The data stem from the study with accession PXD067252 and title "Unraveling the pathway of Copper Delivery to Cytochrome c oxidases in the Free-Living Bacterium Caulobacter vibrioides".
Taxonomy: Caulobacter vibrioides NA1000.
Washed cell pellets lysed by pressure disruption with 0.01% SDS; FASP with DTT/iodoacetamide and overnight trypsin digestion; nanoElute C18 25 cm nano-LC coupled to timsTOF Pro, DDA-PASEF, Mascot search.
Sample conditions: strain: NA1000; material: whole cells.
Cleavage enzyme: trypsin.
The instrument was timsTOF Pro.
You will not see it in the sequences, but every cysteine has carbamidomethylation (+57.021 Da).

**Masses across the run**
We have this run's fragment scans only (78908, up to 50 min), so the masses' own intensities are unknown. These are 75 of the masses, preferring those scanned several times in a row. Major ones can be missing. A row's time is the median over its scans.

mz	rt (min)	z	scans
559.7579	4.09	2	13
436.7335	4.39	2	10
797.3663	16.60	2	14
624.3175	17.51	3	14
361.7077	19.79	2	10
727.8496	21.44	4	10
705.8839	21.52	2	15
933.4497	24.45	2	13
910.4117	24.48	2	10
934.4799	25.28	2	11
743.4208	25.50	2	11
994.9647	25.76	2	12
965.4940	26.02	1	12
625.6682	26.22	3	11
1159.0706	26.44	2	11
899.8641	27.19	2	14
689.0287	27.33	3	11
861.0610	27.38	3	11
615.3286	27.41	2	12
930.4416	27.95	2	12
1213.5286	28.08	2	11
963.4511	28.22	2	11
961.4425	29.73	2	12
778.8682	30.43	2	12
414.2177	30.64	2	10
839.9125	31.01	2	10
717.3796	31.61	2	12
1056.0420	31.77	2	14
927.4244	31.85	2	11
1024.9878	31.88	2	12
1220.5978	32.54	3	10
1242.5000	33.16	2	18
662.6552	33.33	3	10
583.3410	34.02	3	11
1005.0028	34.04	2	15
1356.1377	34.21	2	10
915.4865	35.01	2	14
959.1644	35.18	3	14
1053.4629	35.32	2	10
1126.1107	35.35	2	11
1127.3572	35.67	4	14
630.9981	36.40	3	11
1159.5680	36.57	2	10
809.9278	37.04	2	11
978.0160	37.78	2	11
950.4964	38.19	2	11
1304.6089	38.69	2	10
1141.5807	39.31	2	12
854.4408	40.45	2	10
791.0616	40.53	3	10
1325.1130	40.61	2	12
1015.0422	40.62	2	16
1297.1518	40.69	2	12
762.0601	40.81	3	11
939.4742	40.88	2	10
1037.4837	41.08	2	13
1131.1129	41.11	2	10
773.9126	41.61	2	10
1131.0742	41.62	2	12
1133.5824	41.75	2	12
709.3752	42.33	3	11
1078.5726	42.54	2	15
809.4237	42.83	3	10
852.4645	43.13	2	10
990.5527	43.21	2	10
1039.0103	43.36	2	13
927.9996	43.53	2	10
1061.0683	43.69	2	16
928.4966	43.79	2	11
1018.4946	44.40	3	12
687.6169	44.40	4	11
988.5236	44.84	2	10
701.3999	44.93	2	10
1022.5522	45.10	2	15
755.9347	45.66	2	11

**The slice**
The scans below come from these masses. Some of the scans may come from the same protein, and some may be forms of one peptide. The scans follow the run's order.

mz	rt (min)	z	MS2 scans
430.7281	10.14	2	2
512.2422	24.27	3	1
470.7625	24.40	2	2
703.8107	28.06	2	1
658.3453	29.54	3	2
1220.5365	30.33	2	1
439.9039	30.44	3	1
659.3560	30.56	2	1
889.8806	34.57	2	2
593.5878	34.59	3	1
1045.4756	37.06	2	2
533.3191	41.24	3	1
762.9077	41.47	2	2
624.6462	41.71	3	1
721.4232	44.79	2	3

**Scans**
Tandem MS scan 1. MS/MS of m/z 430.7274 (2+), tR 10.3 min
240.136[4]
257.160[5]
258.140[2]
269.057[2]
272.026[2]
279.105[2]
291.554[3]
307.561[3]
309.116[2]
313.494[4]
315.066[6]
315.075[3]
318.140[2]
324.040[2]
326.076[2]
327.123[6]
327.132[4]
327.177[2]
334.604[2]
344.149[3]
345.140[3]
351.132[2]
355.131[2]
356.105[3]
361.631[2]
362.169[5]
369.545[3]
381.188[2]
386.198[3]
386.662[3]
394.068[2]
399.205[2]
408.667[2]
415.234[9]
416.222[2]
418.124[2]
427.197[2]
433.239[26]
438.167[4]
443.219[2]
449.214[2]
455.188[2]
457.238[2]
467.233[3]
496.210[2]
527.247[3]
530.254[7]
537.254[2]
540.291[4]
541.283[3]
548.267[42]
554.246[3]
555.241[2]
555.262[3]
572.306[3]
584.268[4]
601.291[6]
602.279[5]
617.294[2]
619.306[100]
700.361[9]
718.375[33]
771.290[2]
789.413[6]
Peak assignments: 433.239 y(4); 548.267 y(5); 619.306 y(6); 718.375 y(7); 789.413 y(8); 257.160 y(2)-18; 415.234 y(4)-18; 530.254 y(5)-18; 601.291 y(6)-18; 602.279 y(6)-17; 700.361 y(7)-18; 345.140 internal-ADGT
Sequence: AAVADGTQK (confidence 99%)
Source protein: Proline iminopeptidase (CCNA_00357, A0A0H3C4C7)

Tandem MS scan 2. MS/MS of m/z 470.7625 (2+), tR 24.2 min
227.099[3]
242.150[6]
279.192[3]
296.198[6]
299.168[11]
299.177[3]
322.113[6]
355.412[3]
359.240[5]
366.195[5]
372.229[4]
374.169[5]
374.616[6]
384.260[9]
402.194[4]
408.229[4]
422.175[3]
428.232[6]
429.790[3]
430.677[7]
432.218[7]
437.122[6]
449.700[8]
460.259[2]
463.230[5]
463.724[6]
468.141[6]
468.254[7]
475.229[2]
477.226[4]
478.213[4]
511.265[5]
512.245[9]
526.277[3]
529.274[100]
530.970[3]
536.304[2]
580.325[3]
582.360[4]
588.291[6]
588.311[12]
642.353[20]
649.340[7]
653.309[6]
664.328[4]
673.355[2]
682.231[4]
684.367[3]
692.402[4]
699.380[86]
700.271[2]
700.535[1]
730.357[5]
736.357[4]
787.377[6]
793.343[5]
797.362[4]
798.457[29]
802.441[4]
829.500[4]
Peak assignments: 432.218 y(4); 529.274 y(5); 642.353 y(6); 699.380 y(7); 798.457 y(8); 242.150 b(3); 299.168 b(4); 511.265 y(5)-18; 512.245 y(5)-17
Sequence: AAVGLPEGAR (confidence 99%)
Source protein: tRNA-specific 2-thiouridylase MnmA (mnmA, P58074)

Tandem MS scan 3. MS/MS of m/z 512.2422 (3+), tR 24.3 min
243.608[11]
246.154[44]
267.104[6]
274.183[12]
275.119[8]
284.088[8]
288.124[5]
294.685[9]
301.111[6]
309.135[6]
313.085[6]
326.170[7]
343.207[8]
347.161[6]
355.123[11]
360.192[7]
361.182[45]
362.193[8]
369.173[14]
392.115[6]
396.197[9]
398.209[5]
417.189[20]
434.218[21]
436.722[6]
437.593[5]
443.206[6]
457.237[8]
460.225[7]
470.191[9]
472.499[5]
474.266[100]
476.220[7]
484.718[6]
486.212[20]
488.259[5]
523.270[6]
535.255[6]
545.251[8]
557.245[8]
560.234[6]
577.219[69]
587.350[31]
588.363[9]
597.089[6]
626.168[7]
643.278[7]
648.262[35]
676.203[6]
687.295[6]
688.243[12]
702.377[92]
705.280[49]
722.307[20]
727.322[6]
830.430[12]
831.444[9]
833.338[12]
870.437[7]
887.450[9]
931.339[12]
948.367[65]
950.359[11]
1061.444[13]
Peak assignments: 246.154 y(2); 361.182 y(3); 474.266 y(4); 587.350 y(5); 702.377 y(6); 830.430 y(7); 887.450 y(8); 417.189 b(4); 577.219 b(5); 648.262 b(6); 705.280 b(7); 833.338 b(8); 948.367 b(9); 1061.444 b(10); 457.237 y(4)-17; 870.437 y(8)-17; 688.243 b(7)-17; 931.339 b(9)-17; 301.111 internal-GQD
Sequence: KGACCAGQDILDAR (confidence 99%)
Source protein: tRNA-specific 2-thiouridylase MnmA (mnmA, P58074)

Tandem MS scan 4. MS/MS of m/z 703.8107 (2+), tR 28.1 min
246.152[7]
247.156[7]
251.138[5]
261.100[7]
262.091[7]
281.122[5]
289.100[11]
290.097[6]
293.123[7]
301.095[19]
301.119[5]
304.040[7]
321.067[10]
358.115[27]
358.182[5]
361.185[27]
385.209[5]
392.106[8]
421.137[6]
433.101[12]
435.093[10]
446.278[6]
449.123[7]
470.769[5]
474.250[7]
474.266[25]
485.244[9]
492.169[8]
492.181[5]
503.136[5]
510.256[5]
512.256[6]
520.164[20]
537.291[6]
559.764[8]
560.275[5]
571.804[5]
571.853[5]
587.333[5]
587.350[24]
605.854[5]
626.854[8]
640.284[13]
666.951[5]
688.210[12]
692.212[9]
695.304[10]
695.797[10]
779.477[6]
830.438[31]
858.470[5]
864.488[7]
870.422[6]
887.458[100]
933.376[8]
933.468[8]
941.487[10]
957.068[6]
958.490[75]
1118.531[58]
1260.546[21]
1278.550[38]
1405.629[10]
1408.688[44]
Against scan 3, this peptide measures about 128.10 Da lighter. Shared peaks include that scan's y(2), y(3), y(4), y(5), y(7) and y(8). Moved by the same mass: scan 3's b(5) to 449.123 (b(4) here), b(6) to 520.164 (b(5) here).
Peak assignments: 246.152 y(2); 361.185 y(3); 474.266 y(4); 587.350 y(5); 830.438 y(7); 887.458 y(8); 958.490 y(9); 1118.531 y(10); 559.764 y(10)^2; 1278.550 y(11); 289.100 b(3); 449.123 b(4); 520.164 b(5); 870.422 y(8)-17; 941.487 y(9)-17; 1260.546 y(11)-18; 688.210 b(7)-17; 261.100 a(3); 492.169 a(5); 695.304 prec-17^2; 321.067 internal-CC; 392.106 internal-ACC
Sequence: GACCAGQDILDAR (confidence 99%)
Source protein: tRNA-specific 2-thiouridylase MnmA (mnmA, P58074)

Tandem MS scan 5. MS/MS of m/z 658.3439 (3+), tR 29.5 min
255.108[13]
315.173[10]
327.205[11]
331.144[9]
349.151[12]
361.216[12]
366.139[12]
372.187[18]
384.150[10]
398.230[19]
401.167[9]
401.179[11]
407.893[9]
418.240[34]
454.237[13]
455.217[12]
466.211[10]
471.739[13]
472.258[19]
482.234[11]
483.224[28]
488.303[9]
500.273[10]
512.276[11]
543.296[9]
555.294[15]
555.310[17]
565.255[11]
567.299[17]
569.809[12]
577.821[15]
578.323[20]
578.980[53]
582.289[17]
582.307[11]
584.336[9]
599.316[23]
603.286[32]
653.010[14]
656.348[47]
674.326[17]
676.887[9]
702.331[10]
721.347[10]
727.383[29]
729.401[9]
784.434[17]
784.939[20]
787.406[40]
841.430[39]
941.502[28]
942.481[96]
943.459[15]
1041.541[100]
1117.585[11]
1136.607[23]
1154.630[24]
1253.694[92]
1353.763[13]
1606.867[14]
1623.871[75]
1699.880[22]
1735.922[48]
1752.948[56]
Peak assignments: 361.216 y(3); 418.240 y(4); 555.294 y(5); 656.348 y(6); 727.383 y(7); 841.430 y(8); 942.481 y(9); 471.739 y(9)^2; 1041.541 y(10); 1154.630 y(11); 577.821 y(11)^2; 1253.694 y(12); 676.887 y(13)^2; 784.434 y(15)^2; 1752.948 y(17); 349.151 b(3); 512.276 y(10)-18^2; 1136.607 y(11)-18; 1606.867 y(16)-18; 1735.922 y(17)-17; 331.144 b(3)-18; 702.331 b(7)-18; 327.205 internal-QVV; 372.187 internal-GSQV; 401.179 internal-QGSQ; 578.323 y(11)^2+i; 784.939 y(15)^2+i
Sequence: GYQGSQVVIVTNATHGVSR (confidence 99%)
Source protein: Proline iminopeptidase (CCNA_00357, A0A0H3C4C7)

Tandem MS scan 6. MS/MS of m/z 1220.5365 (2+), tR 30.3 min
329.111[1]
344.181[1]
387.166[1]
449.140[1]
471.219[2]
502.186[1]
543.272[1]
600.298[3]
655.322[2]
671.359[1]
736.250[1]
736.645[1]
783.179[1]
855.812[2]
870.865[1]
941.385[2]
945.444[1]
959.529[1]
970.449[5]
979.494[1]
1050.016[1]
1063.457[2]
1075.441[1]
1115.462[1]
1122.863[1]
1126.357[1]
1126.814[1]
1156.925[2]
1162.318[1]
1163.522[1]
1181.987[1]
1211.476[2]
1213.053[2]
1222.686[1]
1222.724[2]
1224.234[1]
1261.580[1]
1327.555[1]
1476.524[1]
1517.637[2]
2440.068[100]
Peak assignments: 543.272 y(5); 600.298 y(6); 1163.522 y(23)^2; 387.166 b(5); 502.186 b(6); 941.385 b(10); 2440.068 prec
Sequence: GGGQSDPNLDCPGANLTDAGPPSDK (confidence 90%)
Source protein: Proline iminopeptidase (CCNA_00357, A0A0H3C4C7)

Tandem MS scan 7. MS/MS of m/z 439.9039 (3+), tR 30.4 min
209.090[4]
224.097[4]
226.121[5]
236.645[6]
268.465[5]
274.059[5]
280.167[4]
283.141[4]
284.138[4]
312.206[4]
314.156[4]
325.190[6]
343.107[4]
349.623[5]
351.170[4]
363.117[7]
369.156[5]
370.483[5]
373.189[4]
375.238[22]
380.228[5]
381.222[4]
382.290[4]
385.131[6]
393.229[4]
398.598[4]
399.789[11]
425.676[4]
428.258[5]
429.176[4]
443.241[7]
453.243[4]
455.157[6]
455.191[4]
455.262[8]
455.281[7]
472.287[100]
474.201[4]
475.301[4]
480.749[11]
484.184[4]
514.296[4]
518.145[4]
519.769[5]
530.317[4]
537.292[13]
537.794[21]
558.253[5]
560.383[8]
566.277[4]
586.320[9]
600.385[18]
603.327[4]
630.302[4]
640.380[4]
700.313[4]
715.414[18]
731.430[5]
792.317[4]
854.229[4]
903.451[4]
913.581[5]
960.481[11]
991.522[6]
Peak assignments: 375.238 y(3); 472.287 y(4); 236.645 y(4)^2; 600.385 y(5); 715.414 y(6); 960.481 y(9); 480.749 y(9)^2; 537.292 y(10)^2; 455.262 y(4)-17; 443.241 y(8)-18^2; 700.313 b(7)-18
Sequence: FPLGGMDKPTVR (confidence 99%)
Source protein: tRNA-specific 2-thiouridylase MnmA (mnmA, P58074)

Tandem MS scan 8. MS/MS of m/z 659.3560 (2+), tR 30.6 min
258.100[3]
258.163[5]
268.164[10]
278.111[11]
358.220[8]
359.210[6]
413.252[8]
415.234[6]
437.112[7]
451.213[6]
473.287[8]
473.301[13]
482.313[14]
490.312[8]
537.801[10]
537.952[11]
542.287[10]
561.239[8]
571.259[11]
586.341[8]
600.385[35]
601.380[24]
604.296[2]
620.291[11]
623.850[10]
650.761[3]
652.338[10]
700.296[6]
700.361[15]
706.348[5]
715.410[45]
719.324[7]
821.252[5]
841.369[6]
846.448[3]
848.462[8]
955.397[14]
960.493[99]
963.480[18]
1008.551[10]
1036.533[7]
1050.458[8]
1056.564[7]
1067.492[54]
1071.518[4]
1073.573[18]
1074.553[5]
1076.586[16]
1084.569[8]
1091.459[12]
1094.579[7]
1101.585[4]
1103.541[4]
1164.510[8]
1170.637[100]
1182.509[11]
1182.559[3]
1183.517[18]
Same neutral mass as scan 7, at another charge and at about the same time. The peaks in common include scan 7's y(5), y(6) and y(9).
Peak assignments: 600.385 y(5); 715.410 y(6); 846.448 y(7); 960.493 y(9); 1073.573 y(10); 1170.637 y(11); 358.220 b(3); 415.234 b(4); 1056.564 y(10)-17; 268.164 internal-PLG; 571.259 internal-PLGGMD
Sequence: FPLGGMDKPTVR (confidence 99%)
Source protein: tRNA-specific 2-thiouridylase MnmA (mnmA, P58074)

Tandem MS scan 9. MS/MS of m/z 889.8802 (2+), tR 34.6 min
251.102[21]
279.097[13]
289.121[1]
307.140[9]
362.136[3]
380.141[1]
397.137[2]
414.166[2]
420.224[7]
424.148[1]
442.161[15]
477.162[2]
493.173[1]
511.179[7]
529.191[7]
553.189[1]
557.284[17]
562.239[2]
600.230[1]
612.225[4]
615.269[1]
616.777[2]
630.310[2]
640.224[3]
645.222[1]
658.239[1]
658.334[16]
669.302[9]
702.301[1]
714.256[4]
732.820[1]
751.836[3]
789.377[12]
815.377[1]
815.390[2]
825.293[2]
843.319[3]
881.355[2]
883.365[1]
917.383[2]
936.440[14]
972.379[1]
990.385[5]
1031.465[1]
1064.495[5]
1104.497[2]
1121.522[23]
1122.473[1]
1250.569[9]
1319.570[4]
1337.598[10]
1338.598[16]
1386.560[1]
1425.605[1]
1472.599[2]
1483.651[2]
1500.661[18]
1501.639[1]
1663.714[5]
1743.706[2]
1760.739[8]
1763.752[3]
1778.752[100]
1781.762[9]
Peak assignments: 307.140 y(2); 420.224 y(3); 557.284 y(4); 658.334 y(5); 789.377 y(6); 936.440 y(7); 1064.495 y(8); 1121.522 y(9); 1250.569 y(10); 1337.598 y(11); 669.302 y(11)^2; 1500.661 y(12); 1663.714 y(13); 279.097 b(2); 442.161 b(3); 529.191 b(4); 658.239 b(5); 843.319 b(7); 990.385 b(8); 1472.599 b(12); 1104.497 y(9)-17; 616.777 y(10)-18^2; 1319.570 y(11)-18; 1483.651 y(12)-17; 424.148 b(3)-18; 511.179 b(4)-18; 640.224 b(5)-18; 825.293 b(7)-18; 972.379 b(8)-18; 251.102 a(2); 414.166 a(3); 881.355 prec-17^2; 1778.752 prec; 1338.598 y(11)+i
Sequence: DYYSEGQFMTHLCK (confidence 99%)
Source protein: Proline iminopeptidase (CCNA_00357, A0A0H3C4C7)

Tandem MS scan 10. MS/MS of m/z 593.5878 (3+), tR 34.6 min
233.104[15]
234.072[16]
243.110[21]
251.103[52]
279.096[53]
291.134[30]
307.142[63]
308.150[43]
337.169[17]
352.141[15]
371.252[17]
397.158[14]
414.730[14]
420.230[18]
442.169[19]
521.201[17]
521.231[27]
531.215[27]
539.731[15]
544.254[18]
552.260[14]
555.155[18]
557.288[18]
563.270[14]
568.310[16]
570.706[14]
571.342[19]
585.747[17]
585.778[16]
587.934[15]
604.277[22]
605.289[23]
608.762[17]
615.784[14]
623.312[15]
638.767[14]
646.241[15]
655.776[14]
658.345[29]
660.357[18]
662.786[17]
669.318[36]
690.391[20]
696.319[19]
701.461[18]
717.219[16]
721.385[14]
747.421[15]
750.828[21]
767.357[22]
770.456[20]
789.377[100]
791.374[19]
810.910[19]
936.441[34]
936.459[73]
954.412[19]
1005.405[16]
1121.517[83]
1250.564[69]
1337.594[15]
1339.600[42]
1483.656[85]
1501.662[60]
The same neutral mass as scan 9, in a different charge state and at about the same time. Recurring here: that scan's y(3), y(4), y(5), y(6), y(7), y(9), y(10) and y(11).
Peak assignments: 307.142 y(2); 420.230 y(3); 557.288 y(4); 658.345 y(5); 789.377 y(6); 936.441 y(7); 1121.517 y(9); 1250.564 y(10); 1337.594 y(11); 750.828 y(12)^2; 279.096 b(2); 442.169 b(3); 552.260 y(9)-18^2; 1483.656 y(12)-17; 251.103 a(2)
Sequence: DYYSEGQFMTHLCK (confidence 99%)
Source protein: Proline iminopeptidase (CCNA_00357, A0A0H3C4C7)

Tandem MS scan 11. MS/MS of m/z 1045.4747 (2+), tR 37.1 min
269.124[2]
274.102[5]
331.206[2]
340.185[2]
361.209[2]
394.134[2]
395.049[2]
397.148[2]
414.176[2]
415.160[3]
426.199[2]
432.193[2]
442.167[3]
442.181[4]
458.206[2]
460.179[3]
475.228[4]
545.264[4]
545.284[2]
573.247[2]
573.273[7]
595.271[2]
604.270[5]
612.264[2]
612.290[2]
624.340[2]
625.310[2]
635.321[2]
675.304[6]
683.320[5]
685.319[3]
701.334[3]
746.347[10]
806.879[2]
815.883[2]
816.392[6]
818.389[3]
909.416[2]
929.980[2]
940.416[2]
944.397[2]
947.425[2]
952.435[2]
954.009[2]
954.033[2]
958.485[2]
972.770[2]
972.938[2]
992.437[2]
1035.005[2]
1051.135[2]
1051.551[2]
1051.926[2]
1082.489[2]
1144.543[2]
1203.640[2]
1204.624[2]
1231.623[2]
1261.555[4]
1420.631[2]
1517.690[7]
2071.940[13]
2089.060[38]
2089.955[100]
Peak assignments: 475.228 y(4); 604.270 y(5); 675.304 y(6); 746.347 y(7); 1261.555 y(12); 1517.690 y(15); 815.883 y(16)^2; 952.435 y(18)^2; 274.102 b(3); 460.179 b(4); 573.273 b(5); 701.334 b(7); 944.397 b(9); 1144.543 b(11); 458.206 y(4)-17; 806.879 y(16)-18^2; 442.167 b(4)-18; 683.320 b(7)-18; 2089.955 prec
Sequence: EGSWLGAQDSLEAAAEDGQR (confidence 99%)
Source protein: tRNA-specific 2-thiouridylase MnmA (mnmA, P58074)

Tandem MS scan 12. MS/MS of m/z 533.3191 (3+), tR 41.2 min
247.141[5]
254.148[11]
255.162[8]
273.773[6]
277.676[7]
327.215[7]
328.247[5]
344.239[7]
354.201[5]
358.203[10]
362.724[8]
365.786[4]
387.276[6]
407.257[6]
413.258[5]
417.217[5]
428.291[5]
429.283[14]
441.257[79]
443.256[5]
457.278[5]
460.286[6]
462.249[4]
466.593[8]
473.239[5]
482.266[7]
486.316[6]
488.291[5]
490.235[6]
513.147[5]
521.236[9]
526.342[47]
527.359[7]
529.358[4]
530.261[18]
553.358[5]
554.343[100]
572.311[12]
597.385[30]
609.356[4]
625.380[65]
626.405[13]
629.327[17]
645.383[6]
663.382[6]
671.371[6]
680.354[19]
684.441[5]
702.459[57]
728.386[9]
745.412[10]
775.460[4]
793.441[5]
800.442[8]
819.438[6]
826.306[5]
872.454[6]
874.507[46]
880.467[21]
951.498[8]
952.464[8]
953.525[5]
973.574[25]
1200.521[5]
Peak assignments: 702.459 y(6); 874.507 y(8); 973.574 y(9); 327.215 b(3); 441.257 b(4); 554.343 b(5); 277.676 b(5)^2; 625.380 b(6); 362.724 b(7)^2; 597.385 a(6); 473.239 internal-DPLF
Sequence: RGLNIAVGDPLFVVK (confidence 90%)
Source protein: tRNA-specific 2-thiouridylase MnmA (mnmA, P58074)

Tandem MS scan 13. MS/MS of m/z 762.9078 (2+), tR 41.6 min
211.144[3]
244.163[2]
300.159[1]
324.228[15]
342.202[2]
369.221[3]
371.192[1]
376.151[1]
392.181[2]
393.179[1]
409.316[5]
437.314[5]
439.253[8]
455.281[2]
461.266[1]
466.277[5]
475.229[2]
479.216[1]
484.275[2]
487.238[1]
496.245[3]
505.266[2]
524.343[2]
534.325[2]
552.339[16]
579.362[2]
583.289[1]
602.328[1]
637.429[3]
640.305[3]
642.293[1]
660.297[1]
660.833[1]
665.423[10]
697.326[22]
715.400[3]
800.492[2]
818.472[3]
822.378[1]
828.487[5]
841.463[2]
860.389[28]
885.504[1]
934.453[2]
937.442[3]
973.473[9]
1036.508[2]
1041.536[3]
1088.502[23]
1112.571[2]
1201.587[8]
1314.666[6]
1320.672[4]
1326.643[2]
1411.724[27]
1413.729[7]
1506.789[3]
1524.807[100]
Peak assignments: 583.289 y(5); 640.305 y(6); 697.326 y(7); 860.389 y(8); 973.473 y(9); 487.238 y(9)^2; 1088.502 y(10); 1201.587 y(11); 1314.666 y(12); 1411.724 y(13); 211.144 b(2); 324.228 b(3); 437.314 b(4); 552.339 b(5); 665.423 b(6); 828.487 b(7); 885.504 b(8); 534.325 b(5)-18; 409.316 a(4); 524.343 a(5); 637.429 a(6); 800.492 a(7); 1524.807 prec; 342.202 internal-LID; 392.181 internal-DLY; 439.253 internal-PLID; 505.266 internal-IDLY; 715.400 internal-PLIDLY
Sequence: LPLIDLYGGSYGTR (confidence 99%)
Source protein: Proline iminopeptidase (CCNA_00357, A0A0H3C4C7)
Likely interfering peptide: LADIAAEFDLPPPR, charge 2, m/z 762.91; its peaks: 466.277 y(4); 484.275 b(5); 579.362 y(5); 1041.536 y(9); 1112.571 y(10)

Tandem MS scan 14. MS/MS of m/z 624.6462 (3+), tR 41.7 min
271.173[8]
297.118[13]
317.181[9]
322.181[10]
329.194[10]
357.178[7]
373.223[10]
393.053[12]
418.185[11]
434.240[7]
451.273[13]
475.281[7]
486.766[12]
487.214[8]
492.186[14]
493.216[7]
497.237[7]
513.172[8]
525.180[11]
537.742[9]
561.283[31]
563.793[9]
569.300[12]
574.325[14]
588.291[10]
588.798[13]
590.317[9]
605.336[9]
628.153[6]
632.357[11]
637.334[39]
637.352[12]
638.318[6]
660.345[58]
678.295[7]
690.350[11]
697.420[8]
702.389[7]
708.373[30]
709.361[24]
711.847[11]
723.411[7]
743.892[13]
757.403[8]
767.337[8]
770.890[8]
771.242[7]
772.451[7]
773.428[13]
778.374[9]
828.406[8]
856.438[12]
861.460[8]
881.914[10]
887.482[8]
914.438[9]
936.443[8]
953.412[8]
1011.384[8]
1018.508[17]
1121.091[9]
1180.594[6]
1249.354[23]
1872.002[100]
Peak assignments: 451.273 y(3); 637.334 y(5); 708.373 y(6); 561.283 b(4); 660.345 b(5); 773.428 b(6); 271.173 y(2)-17; 434.240 y(3)-17; 690.350 y(6)-18; 711.847 y(12)-17^2; 632.357 a(5); 357.178 internal-EQV
Sequence: FREQVIEDFADAYLR (confidence 90%)
Source protein: tRNA-specific 2-thiouridylase MnmA (mnmA, P58074)

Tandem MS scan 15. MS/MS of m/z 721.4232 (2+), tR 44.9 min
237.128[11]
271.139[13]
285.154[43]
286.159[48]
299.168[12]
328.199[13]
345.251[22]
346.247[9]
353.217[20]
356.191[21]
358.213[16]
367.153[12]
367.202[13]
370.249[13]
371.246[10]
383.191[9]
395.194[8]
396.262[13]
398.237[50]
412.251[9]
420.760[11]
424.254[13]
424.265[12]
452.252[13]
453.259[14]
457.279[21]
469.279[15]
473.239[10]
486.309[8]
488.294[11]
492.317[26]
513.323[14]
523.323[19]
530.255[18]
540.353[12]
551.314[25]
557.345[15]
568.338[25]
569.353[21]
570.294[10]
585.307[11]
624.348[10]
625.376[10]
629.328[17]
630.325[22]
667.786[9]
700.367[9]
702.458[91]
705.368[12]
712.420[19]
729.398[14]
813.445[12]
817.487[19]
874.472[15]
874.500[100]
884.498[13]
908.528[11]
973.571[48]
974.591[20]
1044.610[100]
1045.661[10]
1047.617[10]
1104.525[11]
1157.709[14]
Compared with scan 12, this peptide measures about 156.10 Da lighter. Recurring here: that scan's y(6), y(8) and y(9). Moved by the same mass: that scan's b(4) to 285.154 (b(3) here), b(5) to 398.237 (b(4) here), b(6) to 469.279 (b(5) here).
Peak assignments: 345.251 y(3); 492.317 y(4); 702.458 y(6); 817.487 y(7); 874.500 y(8); 973.571 y(9); 1044.610 y(10); 1157.709 y(11); 285.154 b(3); 398.237 b(4); 469.279 b(5); 568.338 b(6); 625.376 b(7); 452.252 b(5)-17; 551.314 b(6)-17; 540.353 a(6); 712.420 prec-18^2; 358.213 internal-PLF; 383.191 internal-GDPL; 457.279 internal-PLFV; 473.239 internal-DPLF
Sequence: GLNIAVGDPLFVVK (confidence 99%)
Source protein: tRNA-specific 2-thiouridylase MnmA (mnmA, P58074)

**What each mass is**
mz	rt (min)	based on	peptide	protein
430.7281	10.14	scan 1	AAVADGTQK	Proline iminopeptidase (A0A0H3C4C7)
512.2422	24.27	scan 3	KGACCAGQDILDAR	mnmA
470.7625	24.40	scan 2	AAVGLPEGAR	mnmA
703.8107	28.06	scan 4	GACCAGQDILDAR	mnmA
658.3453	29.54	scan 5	GYQGSQVVIVTNATHGVSR	Proline iminopeptidase (A0A0H3C4C7)
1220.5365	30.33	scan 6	GGGQSDPNLDCPGANLTDAGPPSDK	Proline iminopeptidase (A0A0H3C4C7)
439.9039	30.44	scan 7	FPLGGMDKPTVR	mnmA
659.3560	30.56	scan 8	FPLGGMDKPTVR	mnmA
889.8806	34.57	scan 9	DYYSEGQFMTHLCK	Proline iminopeptidase (A0A0H3C4C7)
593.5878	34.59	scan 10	DYYSEGQFMTHLCK	Proline iminopeptidase (A0A0H3C4C7)
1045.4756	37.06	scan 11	EGSWLGAQDSLEAAAEDGQR	mnmA
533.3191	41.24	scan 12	RGLNIAVGDPLFVVK	mnmA
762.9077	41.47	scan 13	LPLIDLYGGSYGTR	Proline iminopeptidase (A0A0H3C4C7)
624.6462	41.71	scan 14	FREQVIEDFADAYLR	mnmA
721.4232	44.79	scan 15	GLNIAVGDPLFVVK	mnmA

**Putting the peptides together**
- Scans 1, 5, 6, 9, 10 and 13: 5 peptides of Proline iminopeptidase (CCNA_00357, A0A0H3C4C7). These scans cover residues 125-149, 189-202, 328-341, 350-358 and 420-438 of its 475 residues.
- Scans 2, 3, 4, 7, 8, 11, 12, 14 and 15: 8 peptides of tRNA-specific 2-thiouridylase MnmA (mnmA, P58074). These scans cover residues 3-12, 54-67, 86-100, 178-189, 256-270 and 295-314 of its 383 residues.